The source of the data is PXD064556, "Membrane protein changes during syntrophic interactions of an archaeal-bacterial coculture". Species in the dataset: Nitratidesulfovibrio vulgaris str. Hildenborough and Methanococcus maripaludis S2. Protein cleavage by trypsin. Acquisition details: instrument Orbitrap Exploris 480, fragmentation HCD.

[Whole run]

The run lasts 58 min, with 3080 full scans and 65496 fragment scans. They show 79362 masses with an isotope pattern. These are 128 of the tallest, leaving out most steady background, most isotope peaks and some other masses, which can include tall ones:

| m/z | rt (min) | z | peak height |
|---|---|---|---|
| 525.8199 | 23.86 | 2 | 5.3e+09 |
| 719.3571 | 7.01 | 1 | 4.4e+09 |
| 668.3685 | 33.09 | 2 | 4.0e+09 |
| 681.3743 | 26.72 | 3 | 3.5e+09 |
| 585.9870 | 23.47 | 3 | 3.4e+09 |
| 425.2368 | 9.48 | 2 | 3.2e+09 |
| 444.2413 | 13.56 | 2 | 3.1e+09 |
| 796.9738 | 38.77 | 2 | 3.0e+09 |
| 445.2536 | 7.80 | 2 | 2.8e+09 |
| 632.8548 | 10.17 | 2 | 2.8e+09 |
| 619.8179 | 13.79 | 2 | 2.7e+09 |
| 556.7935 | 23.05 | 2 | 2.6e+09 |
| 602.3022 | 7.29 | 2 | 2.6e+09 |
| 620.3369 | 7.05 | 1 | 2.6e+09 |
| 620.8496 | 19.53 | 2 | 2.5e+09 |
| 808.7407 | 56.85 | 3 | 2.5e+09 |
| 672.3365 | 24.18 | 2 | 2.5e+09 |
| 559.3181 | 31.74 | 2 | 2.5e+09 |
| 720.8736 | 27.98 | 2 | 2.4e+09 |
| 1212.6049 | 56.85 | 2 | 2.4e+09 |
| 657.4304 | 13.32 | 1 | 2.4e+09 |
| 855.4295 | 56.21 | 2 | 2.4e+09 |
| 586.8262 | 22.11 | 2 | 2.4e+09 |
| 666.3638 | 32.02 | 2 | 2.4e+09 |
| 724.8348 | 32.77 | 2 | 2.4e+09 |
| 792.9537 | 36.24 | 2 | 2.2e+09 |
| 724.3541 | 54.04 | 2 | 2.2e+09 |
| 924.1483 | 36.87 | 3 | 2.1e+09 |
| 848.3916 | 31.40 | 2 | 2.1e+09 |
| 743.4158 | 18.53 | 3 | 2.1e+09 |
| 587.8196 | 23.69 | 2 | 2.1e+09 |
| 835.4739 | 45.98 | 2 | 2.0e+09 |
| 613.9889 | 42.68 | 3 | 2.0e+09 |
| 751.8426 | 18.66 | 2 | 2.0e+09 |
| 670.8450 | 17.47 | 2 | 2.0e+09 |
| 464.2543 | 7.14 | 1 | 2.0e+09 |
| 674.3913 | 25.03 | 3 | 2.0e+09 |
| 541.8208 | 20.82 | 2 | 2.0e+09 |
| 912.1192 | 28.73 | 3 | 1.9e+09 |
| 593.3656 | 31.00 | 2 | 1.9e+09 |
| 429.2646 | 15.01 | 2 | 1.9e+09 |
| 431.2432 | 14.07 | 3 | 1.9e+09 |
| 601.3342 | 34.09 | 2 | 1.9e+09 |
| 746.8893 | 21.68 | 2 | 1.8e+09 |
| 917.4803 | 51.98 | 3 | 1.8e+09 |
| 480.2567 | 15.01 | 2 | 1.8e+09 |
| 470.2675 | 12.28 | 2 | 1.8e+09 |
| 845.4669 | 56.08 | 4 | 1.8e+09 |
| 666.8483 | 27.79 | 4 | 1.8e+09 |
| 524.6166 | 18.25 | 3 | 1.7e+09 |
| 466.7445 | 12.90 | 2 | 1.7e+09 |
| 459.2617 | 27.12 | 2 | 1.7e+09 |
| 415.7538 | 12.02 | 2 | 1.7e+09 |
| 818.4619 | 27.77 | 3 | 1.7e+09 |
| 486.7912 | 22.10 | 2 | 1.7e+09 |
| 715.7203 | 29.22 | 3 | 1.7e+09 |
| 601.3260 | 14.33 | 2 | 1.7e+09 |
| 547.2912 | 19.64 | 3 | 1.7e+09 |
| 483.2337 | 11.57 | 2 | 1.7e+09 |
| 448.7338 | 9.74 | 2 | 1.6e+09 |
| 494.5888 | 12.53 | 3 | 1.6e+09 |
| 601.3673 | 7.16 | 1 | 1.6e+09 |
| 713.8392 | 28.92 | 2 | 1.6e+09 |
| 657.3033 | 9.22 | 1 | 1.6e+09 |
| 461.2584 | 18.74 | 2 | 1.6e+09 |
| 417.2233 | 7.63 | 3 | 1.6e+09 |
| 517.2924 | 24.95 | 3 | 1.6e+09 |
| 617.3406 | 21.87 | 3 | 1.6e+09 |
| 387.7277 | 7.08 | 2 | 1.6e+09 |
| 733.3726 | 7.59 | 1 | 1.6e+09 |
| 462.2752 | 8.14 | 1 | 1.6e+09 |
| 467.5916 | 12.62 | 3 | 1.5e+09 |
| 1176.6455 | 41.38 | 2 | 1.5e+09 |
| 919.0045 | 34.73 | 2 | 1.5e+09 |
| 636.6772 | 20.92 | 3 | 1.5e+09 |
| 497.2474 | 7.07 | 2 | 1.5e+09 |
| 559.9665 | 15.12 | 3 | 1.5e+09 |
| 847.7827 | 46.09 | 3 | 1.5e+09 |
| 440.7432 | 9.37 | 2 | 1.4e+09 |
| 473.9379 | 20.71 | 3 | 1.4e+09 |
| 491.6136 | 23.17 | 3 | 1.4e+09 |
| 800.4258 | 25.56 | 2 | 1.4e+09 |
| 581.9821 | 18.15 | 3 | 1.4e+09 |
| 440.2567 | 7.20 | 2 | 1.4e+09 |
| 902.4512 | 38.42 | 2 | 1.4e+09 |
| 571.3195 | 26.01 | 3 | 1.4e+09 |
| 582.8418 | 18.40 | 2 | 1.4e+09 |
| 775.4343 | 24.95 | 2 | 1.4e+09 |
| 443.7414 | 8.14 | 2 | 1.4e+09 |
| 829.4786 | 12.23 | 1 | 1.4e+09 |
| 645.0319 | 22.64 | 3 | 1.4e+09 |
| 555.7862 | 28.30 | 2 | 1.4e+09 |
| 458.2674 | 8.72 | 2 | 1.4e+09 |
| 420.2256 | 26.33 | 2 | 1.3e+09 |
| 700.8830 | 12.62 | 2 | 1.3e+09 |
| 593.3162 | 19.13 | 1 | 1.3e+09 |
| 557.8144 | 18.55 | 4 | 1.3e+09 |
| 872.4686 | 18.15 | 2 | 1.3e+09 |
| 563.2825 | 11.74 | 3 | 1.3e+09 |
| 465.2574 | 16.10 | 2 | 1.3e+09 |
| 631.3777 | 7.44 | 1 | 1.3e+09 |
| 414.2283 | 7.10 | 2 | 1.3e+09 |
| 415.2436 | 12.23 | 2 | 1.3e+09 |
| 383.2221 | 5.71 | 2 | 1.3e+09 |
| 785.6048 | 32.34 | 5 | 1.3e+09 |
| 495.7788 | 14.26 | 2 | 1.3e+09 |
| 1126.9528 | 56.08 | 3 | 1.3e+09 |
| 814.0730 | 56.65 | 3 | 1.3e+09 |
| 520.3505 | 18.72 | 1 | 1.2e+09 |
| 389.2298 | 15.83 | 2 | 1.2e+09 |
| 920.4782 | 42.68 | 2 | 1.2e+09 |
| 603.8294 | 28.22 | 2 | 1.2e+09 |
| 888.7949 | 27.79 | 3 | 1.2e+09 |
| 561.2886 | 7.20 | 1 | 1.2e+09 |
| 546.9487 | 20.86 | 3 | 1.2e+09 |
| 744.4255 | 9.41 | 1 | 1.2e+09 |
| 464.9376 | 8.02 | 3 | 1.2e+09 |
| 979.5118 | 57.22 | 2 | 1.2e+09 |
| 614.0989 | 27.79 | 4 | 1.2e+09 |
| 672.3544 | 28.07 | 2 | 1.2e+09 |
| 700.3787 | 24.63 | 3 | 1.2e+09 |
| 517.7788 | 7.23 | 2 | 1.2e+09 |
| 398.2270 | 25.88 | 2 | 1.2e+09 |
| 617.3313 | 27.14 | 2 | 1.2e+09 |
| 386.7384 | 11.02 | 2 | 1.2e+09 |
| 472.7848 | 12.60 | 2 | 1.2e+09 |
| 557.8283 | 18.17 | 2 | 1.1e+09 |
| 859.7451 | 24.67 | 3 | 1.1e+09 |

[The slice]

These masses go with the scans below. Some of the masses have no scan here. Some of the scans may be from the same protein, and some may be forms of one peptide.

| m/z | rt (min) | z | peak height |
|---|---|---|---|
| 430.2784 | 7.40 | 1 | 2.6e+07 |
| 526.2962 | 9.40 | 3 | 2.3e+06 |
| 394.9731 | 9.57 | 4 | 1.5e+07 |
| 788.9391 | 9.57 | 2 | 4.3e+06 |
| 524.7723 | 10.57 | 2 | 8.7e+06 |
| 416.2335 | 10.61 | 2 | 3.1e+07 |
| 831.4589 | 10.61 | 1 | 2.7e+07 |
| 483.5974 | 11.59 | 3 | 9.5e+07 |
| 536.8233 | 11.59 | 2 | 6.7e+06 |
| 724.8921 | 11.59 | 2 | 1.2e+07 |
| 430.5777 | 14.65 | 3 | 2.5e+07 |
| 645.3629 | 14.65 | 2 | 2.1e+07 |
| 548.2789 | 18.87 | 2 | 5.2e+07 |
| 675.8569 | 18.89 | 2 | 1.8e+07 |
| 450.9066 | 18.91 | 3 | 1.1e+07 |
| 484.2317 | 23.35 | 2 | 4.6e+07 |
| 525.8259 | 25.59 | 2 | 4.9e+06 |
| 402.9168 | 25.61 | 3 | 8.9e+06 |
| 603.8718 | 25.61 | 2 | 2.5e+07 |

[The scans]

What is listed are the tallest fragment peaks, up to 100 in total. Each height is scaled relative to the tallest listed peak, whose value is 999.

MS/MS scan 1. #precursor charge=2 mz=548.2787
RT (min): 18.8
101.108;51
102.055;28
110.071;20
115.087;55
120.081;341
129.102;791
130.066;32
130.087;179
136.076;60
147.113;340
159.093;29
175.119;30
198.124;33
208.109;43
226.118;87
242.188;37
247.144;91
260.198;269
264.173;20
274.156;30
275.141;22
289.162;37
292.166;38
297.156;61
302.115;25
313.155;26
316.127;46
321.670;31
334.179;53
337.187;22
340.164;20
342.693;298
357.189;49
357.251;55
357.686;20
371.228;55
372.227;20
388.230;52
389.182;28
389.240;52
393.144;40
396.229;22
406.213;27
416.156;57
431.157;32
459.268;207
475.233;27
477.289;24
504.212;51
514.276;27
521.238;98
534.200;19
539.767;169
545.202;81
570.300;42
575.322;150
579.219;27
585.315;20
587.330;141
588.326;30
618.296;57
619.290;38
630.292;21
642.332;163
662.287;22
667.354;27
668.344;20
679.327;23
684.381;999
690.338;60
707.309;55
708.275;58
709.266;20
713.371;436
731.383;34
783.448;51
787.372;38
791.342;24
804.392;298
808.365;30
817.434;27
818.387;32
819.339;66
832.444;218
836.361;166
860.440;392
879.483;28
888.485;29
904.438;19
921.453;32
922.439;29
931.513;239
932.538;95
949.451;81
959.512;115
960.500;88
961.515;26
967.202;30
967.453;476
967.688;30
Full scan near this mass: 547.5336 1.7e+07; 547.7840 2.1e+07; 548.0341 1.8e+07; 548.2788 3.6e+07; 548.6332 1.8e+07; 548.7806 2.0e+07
Peaks accounted for:
ion	m/z
y1	147.113
y2	260.198
y3	389.240
y4	575.322
y5	690.338
y6	804.392
y7	967.453
b2	292.166
b3	406.213
b4	521.238
b5	707.309
b6	836.361
b7	949.451
b7 2+	475.233
y1-H2O	129.102
y1-NH3	130.087
y2-H2O	242.188
y3-H2O	371.228
y6-NH3	787.372
b2-H2O	274.156
b2-NH3	275.141
b3-NH3	389.182
b4-NH3	504.212
b6-NH3	819.339
a1	101.108
a2	264.173
a5	679.327
a6	808.365
a7	921.453
p-NH3 2+	539.767
int. YND	393.144
int. NDW	416.156
int. DWE	431.157
int. NDWE	545.202
int. YNDW	579.219
Imm-E	102.055
Imm-Y	136.076
Imm-W	159.093
Possible sequences: {"KYNDWELK": 0.50, "KYNDWEIK": 0.50}
Apparently also in the isolation window: RTAQGAGAFVPQAVGGR (3+, m/z 548.30): y1 175.119, y3 289.162, y4 388.230, y5 459.268, b5 514.276, b6 585.315, y6 587.330, b7 642.332, y7 684.381, b8 713.371, y8 783.448, b9 860.440, b10 959.512

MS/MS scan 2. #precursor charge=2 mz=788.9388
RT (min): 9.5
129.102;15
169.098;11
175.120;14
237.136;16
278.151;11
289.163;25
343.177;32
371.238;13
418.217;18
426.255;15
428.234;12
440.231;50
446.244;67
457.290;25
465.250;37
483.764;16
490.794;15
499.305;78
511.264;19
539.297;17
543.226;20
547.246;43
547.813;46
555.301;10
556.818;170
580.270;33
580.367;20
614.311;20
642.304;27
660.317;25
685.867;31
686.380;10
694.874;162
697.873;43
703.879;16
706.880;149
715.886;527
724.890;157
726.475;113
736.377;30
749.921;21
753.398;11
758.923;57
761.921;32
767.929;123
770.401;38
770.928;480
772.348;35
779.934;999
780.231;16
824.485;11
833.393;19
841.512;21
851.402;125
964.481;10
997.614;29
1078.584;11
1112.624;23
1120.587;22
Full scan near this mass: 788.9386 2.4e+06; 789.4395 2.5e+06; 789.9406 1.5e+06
Peaks accounted for:
ion	m/z
y4	457.290
y6	726.475
y7	841.512
y8	997.614
y8 2+	499.305
y9	1112.624
y9 2+	556.818
b2	237.136
b4	465.250
b5	580.270
b6	736.377
b7	851.402
b8	964.481
b9	1120.587
b12 2+	715.886
y1-H2O	129.102
y7-NH3	824.485
y8-NH3 2+	490.794
y9-H2O 2+	547.813
b7-H2O	833.393
b12-H2O 2+	706.880
p-H2O 2+	779.934
Possible sequences: {"VHLDDRDIRPGRK": 0.98}

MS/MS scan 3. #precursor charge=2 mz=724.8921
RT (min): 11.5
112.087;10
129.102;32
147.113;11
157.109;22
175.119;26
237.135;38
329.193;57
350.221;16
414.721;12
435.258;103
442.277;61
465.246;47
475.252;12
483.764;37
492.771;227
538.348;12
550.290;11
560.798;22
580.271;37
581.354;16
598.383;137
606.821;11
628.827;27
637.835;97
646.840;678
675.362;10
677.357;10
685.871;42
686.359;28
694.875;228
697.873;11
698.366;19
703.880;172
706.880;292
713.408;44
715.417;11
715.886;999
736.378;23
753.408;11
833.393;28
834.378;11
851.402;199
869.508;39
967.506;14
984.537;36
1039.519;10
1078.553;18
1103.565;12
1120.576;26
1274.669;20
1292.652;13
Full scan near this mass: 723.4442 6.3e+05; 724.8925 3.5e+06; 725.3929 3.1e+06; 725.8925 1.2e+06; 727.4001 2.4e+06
Against scan 2, this peptide measures about 128.09 Da lighter. Recurring here: scan 2's b2, b4, b5, b6, b7 and b9. Moved by the same mass, divided by the ion's charge: scan 2's y4 to 329.193 (y3 here), y6 to 598.383 (y5 here), y7 to 713.408 (y6 here), y8 to 869.508 (y7 here), y8 2+ to 435.258 (y7 2+ here).
Peaks accounted for:
ion	m/z
y1	175.119
y3	329.193
y5	598.383
y6	713.408
y7	869.508
y7 2+	435.258
y8	984.537
y8 2+	492.771
y9 2+	550.290
y10 2+	606.821
y11 2+	675.362
b2	237.135
b3	350.221
b4	465.246
b5	580.271
b6	736.378
b7	851.402
b9	1120.576
b9 2+	560.798
b11	1274.669
b11 2+	637.835
y1-H2O	157.109
y5-NH3	581.354
y8-NH3	967.506
y8-H2O 2+	483.764
b7-H2O	833.393
b7-NH3	834.378
b9-NH3	1103.565
b11-H2O 2+	628.827
p-H2O 2+	715.886
Imm-R-NH3	112.087
Possible sequences: {"VHLDDRDIRPGR": 0.99}

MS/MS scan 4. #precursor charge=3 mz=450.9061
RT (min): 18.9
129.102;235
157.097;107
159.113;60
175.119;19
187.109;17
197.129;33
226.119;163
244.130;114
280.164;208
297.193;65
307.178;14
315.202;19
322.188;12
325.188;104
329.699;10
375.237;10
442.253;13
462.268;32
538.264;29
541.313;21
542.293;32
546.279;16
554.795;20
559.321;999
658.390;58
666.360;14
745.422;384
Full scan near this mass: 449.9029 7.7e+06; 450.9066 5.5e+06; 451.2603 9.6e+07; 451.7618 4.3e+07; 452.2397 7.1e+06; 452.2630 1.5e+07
Peaks accounted for:
ion	m/z
y1	175.119
y2	322.188
y3 2+	226.119
y4	538.264
y5	666.360
y9 2+	554.795
y9-NH3 2+	546.279
Possible sequences: {"ELNNTLKSEFR": 0.90}
Apparently also in the isolation window: GVSVPSISR (2+, m/z 451.26): b2 157.097, b3 244.130, y3 375.237, y4 462.268, y5 559.321, y6 658.390, y7 745.422

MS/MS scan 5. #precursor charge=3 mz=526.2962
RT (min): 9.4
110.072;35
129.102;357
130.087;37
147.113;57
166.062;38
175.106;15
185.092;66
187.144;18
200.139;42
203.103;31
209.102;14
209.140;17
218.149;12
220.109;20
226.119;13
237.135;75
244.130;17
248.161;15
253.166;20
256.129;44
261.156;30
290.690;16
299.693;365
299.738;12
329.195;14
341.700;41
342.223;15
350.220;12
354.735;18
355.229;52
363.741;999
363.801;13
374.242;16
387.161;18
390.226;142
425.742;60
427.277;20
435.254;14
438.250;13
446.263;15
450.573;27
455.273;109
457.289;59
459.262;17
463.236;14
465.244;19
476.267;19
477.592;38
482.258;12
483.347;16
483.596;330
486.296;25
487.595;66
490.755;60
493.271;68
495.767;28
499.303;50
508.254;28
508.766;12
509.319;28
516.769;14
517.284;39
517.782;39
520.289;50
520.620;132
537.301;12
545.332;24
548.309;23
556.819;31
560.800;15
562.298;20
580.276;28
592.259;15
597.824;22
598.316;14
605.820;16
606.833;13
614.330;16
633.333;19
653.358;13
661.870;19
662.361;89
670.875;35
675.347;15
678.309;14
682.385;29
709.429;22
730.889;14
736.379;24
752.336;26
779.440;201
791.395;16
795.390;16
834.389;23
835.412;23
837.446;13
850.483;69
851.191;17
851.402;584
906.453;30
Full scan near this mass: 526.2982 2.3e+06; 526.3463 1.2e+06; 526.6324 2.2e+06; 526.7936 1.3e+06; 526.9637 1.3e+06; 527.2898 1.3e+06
The same neutral mass as scan 2, at another charge and at about the same time. Shared peaks include that scan's b2, b4, b5, b6, b7, y4, y8 2+ and y9 2+.
Peaks accounted for:
ion	m/z
y1	147.113
y4	457.289
y6 2+	363.741
y8 2+	499.303
y9 2+	556.819
y10 2+	614.330
y11 2+	670.875
y12 3+	493.271
b2	237.135
b3	350.220
b4	465.244
b5	580.276
b6	736.379
b7	851.402
b9 2+	560.800
y1-H2O	129.102
y1-NH3	130.087
y3-H2O	342.223
y6-NH3 2+	355.229
y9-NH3 2+	548.309
y10-NH3 2+	605.820
y11-H2O 2+	661.870
y11-NH3 2+	662.361
y12-NH3 2+	730.889
a2	209.140
p-H2O 3+	520.289
p-NH3 3+	520.620
int. DDR	387.161
Imm-H	110.072
Possible sequences: {"VHLDDRDIRPGRK": 0.99}

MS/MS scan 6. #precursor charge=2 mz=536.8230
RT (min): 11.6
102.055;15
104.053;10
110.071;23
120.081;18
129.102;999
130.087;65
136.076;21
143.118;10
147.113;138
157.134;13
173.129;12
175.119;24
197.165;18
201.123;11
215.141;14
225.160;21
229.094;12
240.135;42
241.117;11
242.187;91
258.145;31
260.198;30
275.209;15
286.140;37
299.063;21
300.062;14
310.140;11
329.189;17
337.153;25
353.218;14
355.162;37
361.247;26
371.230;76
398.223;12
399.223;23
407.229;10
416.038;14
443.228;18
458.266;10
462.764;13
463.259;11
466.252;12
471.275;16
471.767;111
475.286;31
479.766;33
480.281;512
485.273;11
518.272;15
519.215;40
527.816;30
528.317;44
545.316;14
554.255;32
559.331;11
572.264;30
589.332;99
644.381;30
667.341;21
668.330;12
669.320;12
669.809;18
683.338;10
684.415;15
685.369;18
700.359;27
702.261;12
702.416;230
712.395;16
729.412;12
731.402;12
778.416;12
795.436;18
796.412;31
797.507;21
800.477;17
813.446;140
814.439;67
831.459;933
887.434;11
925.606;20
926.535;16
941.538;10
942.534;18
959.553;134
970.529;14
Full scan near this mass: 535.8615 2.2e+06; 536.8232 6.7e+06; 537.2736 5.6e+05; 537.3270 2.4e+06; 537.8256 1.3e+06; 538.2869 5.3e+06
Peaks accounted for:
ion	m/z
y1	147.113
y2	260.198
y3	361.247
y4	475.286
y5	589.332
y6	702.416
y7	831.459
y8	959.553
y8 2+	480.281
b2	242.187
b3	371.230
b6	712.395
b7	813.446
b7 2+	407.229
b8	926.535
y1-H2O	129.102
y1-NH3	130.087
y4-NH3	458.266
y7-NH3	814.439
y8-H2O	941.538
y8-NH3	942.534
y8-H2O 2+	471.275
y8-NH3 2+	471.767
b2-NH3	225.160
b3-H2O	353.218
b7-H2O	795.436
b7-H2O 2+	398.223
p-H2O 2+	527.816
int. TL	215.141
int. NN	229.094
int. KE-H2O	240.135
int. KE	258.145
int. LNNT	443.228
int. KELN	485.273
Imm-E	102.055
Possible sequences: {"IKELNNTLK": 0.99}

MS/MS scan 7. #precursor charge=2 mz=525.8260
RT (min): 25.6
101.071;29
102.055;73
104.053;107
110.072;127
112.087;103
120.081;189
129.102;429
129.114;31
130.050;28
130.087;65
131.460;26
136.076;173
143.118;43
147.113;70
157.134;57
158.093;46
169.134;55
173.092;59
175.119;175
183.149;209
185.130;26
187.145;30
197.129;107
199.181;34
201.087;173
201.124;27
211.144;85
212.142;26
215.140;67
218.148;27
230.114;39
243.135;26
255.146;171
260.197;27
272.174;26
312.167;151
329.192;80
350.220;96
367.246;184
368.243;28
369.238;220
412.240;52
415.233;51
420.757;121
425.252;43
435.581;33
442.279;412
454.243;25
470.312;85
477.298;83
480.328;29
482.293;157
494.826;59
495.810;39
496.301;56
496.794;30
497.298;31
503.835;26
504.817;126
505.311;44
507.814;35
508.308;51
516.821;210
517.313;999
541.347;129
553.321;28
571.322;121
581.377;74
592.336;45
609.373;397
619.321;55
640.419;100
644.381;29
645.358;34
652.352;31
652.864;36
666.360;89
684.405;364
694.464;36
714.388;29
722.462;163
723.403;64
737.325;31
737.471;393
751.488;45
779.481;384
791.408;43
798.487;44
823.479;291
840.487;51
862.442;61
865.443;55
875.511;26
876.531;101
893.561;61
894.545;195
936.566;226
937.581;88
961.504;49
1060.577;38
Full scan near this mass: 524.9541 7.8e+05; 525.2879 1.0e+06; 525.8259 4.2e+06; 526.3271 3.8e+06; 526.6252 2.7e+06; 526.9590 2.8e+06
Peaks accounted for:
ion	m/z
y1	175.119
y2	272.174
y3	329.192
y4	442.279
y5	571.322
y6	684.405
y7 2+	420.757
y8 2+	477.298
b2	211.144
b3	367.246
b4	480.328
b5	609.373
b6	722.462
b7	779.481
b8	876.531
y1-NH3	158.093
y2-NH3	255.146
y3-NH3	312.167
y4-NH3	425.252
y7-NH3	823.479
y7-NH3 2+	412.240
y8-NH3	936.566
b3-NH3	350.220
a2	183.149
a5	581.377
a6	694.464
a7	751.488
p-H2O 2+	516.821
p-NH3 2+	517.313
int. IE-CO	215.140
int. IE	243.135
Imm-E	102.055
Imm-R-NH3	112.087
Imm-R	129.114
Possible sequences: {"PLRIELGPR": 0.99}

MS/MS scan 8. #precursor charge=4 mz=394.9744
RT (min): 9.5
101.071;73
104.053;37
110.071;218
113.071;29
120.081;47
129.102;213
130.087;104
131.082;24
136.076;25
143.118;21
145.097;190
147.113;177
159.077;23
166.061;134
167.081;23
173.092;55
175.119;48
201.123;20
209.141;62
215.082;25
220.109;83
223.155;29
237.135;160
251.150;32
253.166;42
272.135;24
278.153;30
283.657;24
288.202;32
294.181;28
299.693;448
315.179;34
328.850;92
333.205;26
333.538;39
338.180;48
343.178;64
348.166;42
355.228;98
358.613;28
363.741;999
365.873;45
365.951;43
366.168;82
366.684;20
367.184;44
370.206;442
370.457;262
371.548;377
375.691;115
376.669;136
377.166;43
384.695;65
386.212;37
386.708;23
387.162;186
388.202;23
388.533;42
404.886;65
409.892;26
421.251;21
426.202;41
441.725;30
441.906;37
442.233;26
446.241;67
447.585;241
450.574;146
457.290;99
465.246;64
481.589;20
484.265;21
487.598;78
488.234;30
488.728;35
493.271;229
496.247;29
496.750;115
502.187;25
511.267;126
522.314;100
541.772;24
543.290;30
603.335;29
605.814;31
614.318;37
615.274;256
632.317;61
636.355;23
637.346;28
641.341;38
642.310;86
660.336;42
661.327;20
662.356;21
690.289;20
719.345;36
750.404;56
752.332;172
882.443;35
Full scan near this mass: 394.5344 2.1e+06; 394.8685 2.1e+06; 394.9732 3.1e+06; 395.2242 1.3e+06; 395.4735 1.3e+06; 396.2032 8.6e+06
Same neutral mass as scan 5, in a different charge state and at about the same time. The peaks in common include scan 5's b2, b4, y1, y4, y6 2+ and y12 3+.
Peaks accounted for:
ion	m/z
y1	147.113
y4	457.290
y6 2+	363.741
y7 2+	421.251
y8 3+	333.205
y9 3+	371.548
y10 3+	409.892
y11 3+	447.585
y12 3+	493.271
y12 4+	370.206
b2	237.135
b4	465.246
b7 2+	426.202
y1-H2O	129.102
y1-NH3	130.087
y6-NH3 2+	355.228
y10-NH3 2+	605.814
y11-NH3 2+	662.356
b6-NH3	719.345
a2	209.141
int. DDR	387.162
int. DDRD	502.187
Imm-H	110.071
y12 4+ isotope	370.457
Possible sequences: {"VHLDDRDIRPGRK": 0.99}

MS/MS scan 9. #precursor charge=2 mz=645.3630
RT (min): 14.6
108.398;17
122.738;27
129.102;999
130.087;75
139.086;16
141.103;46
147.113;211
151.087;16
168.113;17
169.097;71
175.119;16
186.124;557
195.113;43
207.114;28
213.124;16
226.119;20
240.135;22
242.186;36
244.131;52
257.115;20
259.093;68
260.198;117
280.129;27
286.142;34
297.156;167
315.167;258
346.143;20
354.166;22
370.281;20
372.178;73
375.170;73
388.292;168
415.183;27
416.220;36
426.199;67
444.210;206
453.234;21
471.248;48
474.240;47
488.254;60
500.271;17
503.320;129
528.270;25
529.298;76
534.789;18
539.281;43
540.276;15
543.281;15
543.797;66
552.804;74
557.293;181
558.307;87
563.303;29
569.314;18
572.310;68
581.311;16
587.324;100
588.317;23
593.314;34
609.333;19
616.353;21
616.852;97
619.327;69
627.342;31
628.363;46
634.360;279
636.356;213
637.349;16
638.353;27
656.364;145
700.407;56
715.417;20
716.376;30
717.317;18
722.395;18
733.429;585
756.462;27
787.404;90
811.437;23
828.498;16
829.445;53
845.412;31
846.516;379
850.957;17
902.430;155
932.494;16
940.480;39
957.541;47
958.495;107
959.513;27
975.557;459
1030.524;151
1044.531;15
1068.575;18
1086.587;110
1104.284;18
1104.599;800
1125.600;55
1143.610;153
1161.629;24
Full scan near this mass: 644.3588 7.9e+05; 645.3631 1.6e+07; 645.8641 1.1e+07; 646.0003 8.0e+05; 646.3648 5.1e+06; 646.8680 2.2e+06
Peaks accounted for:
ion	m/z
y1	147.113
y2	260.198
y3	388.292
y4	503.320
y5	634.360
y6	733.429
y7	846.516
y8	975.557
y9	1104.599
y9 2+	552.804
y10 2+	616.852
b2	186.124
b3	315.167
b4	444.210
b5	557.293
b6	656.364
b7	787.404
b8	902.430
b9	1030.524
b10	1143.610
b10 2+	572.310
y1-H2O	129.102
y1-NH3	130.087
y2-H2O	242.186
y3-H2O	370.281
y5-H2O	616.353
y6-H2O	715.417
y7-H2O	828.498
y8-H2O	957.541
y9-H2O	1086.587
y9-H2O 2+	543.797
b2-H2O	168.113
b2-NH3	169.097
b3-H2O	297.156
b4-H2O	426.199
b5-H2O	539.281
b6-H2O	638.353
b10-H2O	1125.600
b10-H2O 2+	563.303
a5	529.298
a6	628.363
p-H2O 2+	636.356
int. DK	244.131
int. EE	259.093
int. VMD	346.143
int. EEI-H2O	354.166
int. EEI	372.178
int. MDK	375.170
int. EEIV	471.248
int. VMDK	474.240
int. MDKI	488.254
int. KEEI	500.271
Possible sequences: {"GKEEIVMDKIK": 0.99}

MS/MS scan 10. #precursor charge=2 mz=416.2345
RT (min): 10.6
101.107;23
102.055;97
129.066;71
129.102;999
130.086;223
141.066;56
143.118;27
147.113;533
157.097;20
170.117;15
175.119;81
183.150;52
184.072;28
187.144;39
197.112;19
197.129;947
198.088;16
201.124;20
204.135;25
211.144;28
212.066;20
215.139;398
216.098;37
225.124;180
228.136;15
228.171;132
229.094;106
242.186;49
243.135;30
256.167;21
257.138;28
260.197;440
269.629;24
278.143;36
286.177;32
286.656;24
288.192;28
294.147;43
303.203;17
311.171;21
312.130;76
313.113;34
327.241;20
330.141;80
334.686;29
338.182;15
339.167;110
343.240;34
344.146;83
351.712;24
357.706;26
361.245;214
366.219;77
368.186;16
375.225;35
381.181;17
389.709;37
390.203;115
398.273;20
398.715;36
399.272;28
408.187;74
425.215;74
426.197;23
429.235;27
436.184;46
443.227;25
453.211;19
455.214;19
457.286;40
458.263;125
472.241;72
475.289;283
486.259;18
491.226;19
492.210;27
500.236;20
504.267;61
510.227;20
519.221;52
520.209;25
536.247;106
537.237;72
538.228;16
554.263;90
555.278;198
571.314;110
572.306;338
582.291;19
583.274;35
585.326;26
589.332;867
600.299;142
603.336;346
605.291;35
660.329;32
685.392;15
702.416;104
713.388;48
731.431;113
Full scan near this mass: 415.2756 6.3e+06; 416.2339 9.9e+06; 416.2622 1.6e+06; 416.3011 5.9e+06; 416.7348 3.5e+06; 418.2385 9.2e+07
Against scan 6, the neutral mass is about 241.18 Da lighter. Recurring here: scan 6's y1, y2, y3, y4, y5 and y6.
Peaks accounted for:
ion	m/z
y1	147.113
y2	260.197
y3	361.245
y4	475.289
y5	589.332
y6	702.416
y6 2+	351.712
b2	243.135
y1-H2O	129.102
y1-NH3	130.086
y2-H2O	242.186
y4-NH3	458.263
y5-NH3	572.306
y5-NH3 2+	286.656
y6-NH3	685.392
b2-H2O	225.124
b3-H2O	339.167
b4-H2O	453.211
b5-H2O	554.263
a1	102.055
a2	215.139
int. NT-H2O	198.088
int. NT	216.098
int. LN	228.136
int. NN	229.094
int. NNT-H2O	312.130
int. NNT	330.141
int. LNNT	443.227
Imm-K	101.107
Possible sequences: {"ELNNTLK": 0.98}

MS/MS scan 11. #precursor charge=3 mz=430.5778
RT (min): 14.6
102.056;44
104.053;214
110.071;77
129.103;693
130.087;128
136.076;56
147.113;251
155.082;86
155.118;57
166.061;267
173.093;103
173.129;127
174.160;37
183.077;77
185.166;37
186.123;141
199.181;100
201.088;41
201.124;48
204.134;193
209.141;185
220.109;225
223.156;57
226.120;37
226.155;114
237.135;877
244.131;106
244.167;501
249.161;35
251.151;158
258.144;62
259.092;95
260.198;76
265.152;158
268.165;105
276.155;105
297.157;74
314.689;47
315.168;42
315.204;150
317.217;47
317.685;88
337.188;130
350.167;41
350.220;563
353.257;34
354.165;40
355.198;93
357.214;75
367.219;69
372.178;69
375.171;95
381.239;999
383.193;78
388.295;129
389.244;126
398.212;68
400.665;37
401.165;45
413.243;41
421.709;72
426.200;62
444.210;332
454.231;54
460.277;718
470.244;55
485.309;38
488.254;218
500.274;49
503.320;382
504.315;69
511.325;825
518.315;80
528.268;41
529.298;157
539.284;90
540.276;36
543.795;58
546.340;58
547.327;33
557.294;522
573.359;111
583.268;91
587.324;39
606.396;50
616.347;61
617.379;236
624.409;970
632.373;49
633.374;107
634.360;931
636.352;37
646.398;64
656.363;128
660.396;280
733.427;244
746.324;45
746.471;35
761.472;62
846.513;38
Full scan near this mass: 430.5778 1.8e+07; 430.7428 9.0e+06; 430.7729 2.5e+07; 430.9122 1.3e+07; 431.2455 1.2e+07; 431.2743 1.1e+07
The same neutral mass as scan 9, in a different charge state and at about the same time. Shared peaks include scan 9's b6, y1, y2, y3, y4, y5, y6 and y7.
Peaks accounted for:
ion	m/z
y1	147.113
y2	260.198
y3	388.295
y4	503.320
y5	634.360
y5 2+	317.685
y6	733.427
y6 2+	367.219
y7	846.513
b2	186.123
b3	315.168
b4	444.210
b5	557.294
b6	656.363
y1-H2O	129.103
y1-NH3	130.087
y4-H2O	485.309
y5-H2O	616.347
y9-H2O 2+	543.795
b3-H2O	297.157
b4-H2O	426.200
b5-H2O	539.284
a5	529.298
int. EEI-H2O	354.165
int. DKI	357.214
int. EEI	372.178
int. MDK	375.171
int. MDKI	488.254
int. KEEI	500.274
Imm-E	102.056
Imm-M	104.053
Possible sequences: {"GKEEIVMDKIK": 0.99}
Apparently also in the isolation window: VHLPVAPK (2+, m/z 430.77): b2 237.135, y2 244.167, y3 315.204, b3 350.220, y5 511.325, b5 546.340, b6 617.379, y6 624.409, y7 761.472

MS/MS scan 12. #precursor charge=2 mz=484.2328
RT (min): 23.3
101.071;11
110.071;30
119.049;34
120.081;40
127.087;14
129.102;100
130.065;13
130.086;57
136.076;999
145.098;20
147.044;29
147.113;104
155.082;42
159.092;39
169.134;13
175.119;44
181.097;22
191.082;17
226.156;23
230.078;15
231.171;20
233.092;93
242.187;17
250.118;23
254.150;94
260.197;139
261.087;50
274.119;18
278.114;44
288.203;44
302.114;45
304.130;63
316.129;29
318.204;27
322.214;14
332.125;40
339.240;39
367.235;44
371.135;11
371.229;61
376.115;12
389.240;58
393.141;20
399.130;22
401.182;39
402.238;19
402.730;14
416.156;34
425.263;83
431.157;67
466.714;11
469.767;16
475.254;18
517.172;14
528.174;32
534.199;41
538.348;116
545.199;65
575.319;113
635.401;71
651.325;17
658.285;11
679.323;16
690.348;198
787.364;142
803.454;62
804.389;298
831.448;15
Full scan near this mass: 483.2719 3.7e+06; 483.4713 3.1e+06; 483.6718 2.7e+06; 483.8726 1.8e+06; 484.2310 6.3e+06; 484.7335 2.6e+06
Peaks accounted for:
ion	m/z
y1	147.113
y2	260.197
y3	389.240
y4	575.319
y5	690.348
y6	804.389
b2	278.114
b3	393.141
y1-H2O	129.102
y1-NH3	130.086
y2-H2O	242.187
y3-H2O	371.229
y6-NH3	787.364
b2-NH3	261.087
b3-NH3	376.115
a2	250.118
int. ND	230.078
int. DW-CO	274.119
int. DW	302.114
int. WE	316.129
int. NDW	416.156
int. DWE	431.157
int. NDWE	545.199
Imm-Y	136.076
Imm-W	159.092
Possible sequences: {"YNDWELK": 0.50, "YNDWEIK": 0.50}

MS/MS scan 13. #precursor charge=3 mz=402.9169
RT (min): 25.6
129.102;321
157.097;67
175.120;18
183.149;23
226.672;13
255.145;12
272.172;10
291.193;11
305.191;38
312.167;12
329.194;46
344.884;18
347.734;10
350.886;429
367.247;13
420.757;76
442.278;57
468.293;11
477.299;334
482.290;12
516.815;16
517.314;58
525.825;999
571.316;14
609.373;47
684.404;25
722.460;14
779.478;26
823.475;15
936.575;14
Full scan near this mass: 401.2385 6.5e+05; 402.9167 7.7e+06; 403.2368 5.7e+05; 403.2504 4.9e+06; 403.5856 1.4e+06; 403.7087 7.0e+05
Compared with scan 7, the neutral mass is about 156.09 Da heavier. The two peak together, so the shorter may have broken off the longer in the ion source. The peaks in common include that scan's y1, y2, y3, y4, y5, y6, y7 2+ and y8 2+.
Peaks accounted for:
ion	m/z
y1	175.120
y2	272.172
y3	329.194
y4	442.278
y5	571.316
y6	684.404
y7 2+	420.757
y8 2+	477.299
y9 2+	525.825
y9 3+	350.886
b2	157.097
b10 2+	516.815
y2-NH3	255.145
y3-NH3	312.167
y7-NH3	823.475
y9-NH3 2+	517.314
a2	129.102
int. PLR	367.247
int. PLRIE	609.373
int. PLRIEL	722.460
Possible sequences: {"GVPLRIELGPR": 0.99}

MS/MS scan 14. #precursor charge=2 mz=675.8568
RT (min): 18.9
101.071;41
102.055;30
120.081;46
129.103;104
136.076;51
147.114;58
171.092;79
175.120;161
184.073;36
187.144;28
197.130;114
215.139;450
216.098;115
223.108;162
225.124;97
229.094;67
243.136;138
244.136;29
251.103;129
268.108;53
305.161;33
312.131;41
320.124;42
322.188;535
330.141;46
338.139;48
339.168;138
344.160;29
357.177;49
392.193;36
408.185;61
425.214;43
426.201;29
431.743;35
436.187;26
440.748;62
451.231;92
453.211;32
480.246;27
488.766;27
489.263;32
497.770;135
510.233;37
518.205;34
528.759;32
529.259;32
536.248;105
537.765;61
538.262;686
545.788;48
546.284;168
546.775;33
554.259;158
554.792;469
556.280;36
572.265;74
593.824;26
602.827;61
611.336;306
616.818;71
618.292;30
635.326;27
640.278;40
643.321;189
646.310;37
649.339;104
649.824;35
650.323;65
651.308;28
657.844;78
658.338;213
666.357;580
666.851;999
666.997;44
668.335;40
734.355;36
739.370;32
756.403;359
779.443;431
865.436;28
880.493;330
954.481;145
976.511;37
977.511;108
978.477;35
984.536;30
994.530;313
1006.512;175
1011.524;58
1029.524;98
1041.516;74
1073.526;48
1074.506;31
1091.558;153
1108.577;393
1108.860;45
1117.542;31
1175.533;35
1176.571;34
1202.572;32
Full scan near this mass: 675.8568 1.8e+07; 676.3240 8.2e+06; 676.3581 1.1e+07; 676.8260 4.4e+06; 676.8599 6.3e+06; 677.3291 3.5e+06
Same neutral mass as scan 4, in a different charge state and at about the same time. The peaks in common include that scan's y1, y2, y4, y5 and y9 2+.
Peaks accounted for:
ion	m/z
y1	175.120
y2	322.188
y3	451.231
y4	538.262
y5	666.357
y6	779.443
y7	880.493
y7 2+	440.748
y8	994.530
y8 2+	497.770
y9	1108.577
y9 2+	554.792
y10 2+	611.336
b2	243.136
b3	357.177
b5	572.265
b9	1029.524
y2-NH3	305.161
y7-H2O 2+	431.743
y8-NH3	977.511
y8-H2O 2+	488.766
y9-NH3	1091.558
y9-H2O 2+	545.788
y9-NH3 2+	546.284
y10-NH3 2+	602.827
b2-H2O	225.124
b3-H2O	339.168
b4-H2O	453.211
b5-H2O	554.259
a1	102.055
a2	215.139
p-H2O 2+	666.851
int. NT	216.098
int. NN	229.094
int. NNT-H2O	312.131
int. NNT	330.141
Imm-F	120.081
Possible sequences: {"ELNNTLKSEFR": 0.99}

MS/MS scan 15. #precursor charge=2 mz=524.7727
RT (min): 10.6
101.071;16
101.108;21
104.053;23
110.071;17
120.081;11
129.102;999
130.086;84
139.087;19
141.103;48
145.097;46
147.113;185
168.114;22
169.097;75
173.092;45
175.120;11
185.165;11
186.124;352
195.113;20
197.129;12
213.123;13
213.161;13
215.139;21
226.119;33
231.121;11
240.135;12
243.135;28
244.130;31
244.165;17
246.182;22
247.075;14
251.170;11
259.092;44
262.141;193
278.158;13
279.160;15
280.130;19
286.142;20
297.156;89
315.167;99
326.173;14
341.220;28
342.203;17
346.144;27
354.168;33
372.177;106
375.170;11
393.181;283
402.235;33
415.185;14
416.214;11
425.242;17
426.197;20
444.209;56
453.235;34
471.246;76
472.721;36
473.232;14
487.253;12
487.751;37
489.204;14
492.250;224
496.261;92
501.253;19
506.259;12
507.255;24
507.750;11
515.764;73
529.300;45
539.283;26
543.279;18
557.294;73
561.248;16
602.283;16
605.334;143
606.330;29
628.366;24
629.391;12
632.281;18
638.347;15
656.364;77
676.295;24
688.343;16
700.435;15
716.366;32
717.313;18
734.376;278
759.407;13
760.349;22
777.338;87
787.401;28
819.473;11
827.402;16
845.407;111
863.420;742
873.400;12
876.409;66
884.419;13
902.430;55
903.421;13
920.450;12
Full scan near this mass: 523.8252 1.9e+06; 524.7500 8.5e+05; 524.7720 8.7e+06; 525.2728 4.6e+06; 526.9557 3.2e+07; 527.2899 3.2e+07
Against scan 9, the neutral mass is about 241.18 Da lighter. Shared peaks include that scan's b2, b3, b4, b5, b6, b7, b8 and y1. Moved by the same mass: that scan's y4 to 262.141 (y2 here), y5 to 393.181 (y3 here), y6 to 492.250 (y4 here), y7 to 605.334 (y5 here), y8 to 734.376 (y6 here).
Peaks accounted for:
ion	m/z
y1	147.113
y2	262.141
y3	393.181
y4	492.250
y5	605.334
y6	734.376
y7	863.420
y8 2+	496.261
b2	186.124
b3	315.167
b4	444.209
b5	557.294
b6	656.364
b7	787.401
b8	902.430
y1-H2O	129.102
y1-NH3	130.086
y2-H2O	244.130
y3-H2O	375.170
y6-H2O	716.366
y7-H2O	845.407
y8-H2O 2+	487.253
y8-NH3 2+	487.751
b2-H2O	168.114
b2-NH3	169.097
b3-H2O	297.156
b4-H2O	426.197
b5-H2O	539.283
b6-H2O	638.347
b8-H2O	884.419
a4	416.214
a5	529.300
a6	628.366
a7	759.407
p-H2O 2+	515.764
int. IV-CO	185.165
int. IV	213.161
int. EI-CO	215.139
int. EI	243.135
int. MD	247.075
int. EE	259.092
int. EIV	342.203
int. VMD	346.144
int. EEI-H2O	354.168
int. EEI	372.177
int. EEIV	471.246
Imm-K	101.108
Imm-M	104.053
Possible sequences: {"GKEEIVMDK": 0.99}
Apparently also in the isolation window: RM(ox)AEGAQLAVKPSAK (3+, m/z 524.96): y4 402.235, b5 561.248, b6 632.281, y7 700.435

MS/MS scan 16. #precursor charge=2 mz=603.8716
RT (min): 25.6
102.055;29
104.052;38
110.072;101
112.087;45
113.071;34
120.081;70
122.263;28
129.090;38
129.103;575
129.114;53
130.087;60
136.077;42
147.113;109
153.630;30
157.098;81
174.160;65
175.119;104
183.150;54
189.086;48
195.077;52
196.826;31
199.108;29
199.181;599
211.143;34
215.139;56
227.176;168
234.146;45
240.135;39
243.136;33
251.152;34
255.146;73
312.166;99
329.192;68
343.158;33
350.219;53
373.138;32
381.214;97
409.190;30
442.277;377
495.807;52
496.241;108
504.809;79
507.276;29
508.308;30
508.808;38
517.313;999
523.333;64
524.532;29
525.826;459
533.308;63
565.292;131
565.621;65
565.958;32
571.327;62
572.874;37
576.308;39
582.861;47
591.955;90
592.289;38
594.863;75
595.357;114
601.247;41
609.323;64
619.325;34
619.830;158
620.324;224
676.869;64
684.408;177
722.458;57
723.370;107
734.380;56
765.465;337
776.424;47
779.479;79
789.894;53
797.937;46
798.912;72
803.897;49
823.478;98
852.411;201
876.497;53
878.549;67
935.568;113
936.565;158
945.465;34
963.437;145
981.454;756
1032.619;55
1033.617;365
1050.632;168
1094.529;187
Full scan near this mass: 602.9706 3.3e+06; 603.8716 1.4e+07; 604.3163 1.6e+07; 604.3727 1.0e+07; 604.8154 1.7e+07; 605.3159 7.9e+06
The same neutral mass as scan 13, at another charge and at about the same time. Recurring here: that scan's b2, y1, y3, y4, y5, y6 and y9 2+.
Peaks accounted for:
ion	m/z
y1	175.119
y3	329.192
y4	442.277
y5	571.327
y6	684.408
y9	1050.632
y9 2+	525.826
b2	157.098
b5	523.333
b7	765.465
b8	878.549
b9	935.568
b10	1032.619
y2-NH3	255.146
y3-NH3	312.166
y7-NH3	823.478
y8-NH3	936.565
y9-NH3	1033.617
y9-NH3 2+	517.313
a2	129.103
p-H2O 2+	594.863
p-NH3 2+	595.357
int. PL-CO	183.150
int. PL	211.143
int. IE-CO	215.139
int. IE	243.136
int. PLRIEL	722.458
Imm-E	102.055
Imm-R-NH3	112.087
Imm-R	129.114
Possible sequences: {"GVPLRIELGPR": 0.99}
Apparently also in the isolation window: IIEENLDFSK (2+, m/z 604.32): y1 147.113, b2 227.176, y2 234.146, y3 381.214, y4 496.241, y5 609.323, y6 723.370, y7 852.411, y8 981.454

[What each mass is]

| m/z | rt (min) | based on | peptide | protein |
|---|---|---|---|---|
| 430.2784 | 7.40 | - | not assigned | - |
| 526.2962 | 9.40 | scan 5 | VHLDDRDIRPGRK | proS |
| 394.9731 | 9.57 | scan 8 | VHLDDRDIRPGRK | proS |
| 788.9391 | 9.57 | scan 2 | VHLDDRDIRPGRK | proS |
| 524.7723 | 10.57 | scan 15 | GKEEIVMDK | proS |
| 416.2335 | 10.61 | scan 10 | ELNNTLK | proS |
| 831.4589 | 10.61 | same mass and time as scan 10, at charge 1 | ELNNTLK | proS |
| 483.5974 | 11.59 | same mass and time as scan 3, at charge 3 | VHLDDRDIRPGR | proS |
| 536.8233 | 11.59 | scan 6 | IKELNNTLK | proS |
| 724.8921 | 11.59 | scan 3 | VHLDDRDIRPGR | proS |
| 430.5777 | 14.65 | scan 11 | GKEEIVMDKIK | proS |
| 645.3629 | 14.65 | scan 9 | GKEEIVMDKIK | proS |
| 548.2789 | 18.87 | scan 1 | KYNDWELK (I or L uncertain) | proS |
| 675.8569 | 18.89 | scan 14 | ELNNTLKSEFR | proS |
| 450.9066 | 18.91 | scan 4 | ELNNTLKSEFR | proS |
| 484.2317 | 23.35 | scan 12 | YNDWELK (I or L uncertain) | proS |
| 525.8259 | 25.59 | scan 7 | PLRIELGPR | proS |
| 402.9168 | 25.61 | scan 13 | GVPLRIELGPR | proS |
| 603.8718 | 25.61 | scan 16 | GVPLRIELGPR | proS |

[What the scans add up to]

- Scans 1, 2, 3, 4, 5, 6, 7, 8, 9, 10, 11, 12, 13, 14, 15 and 16: 11 peptides of Proline--tRNA ligase (proS, Q6LZD3). These scans cover residues 290-342 of its 460 residues.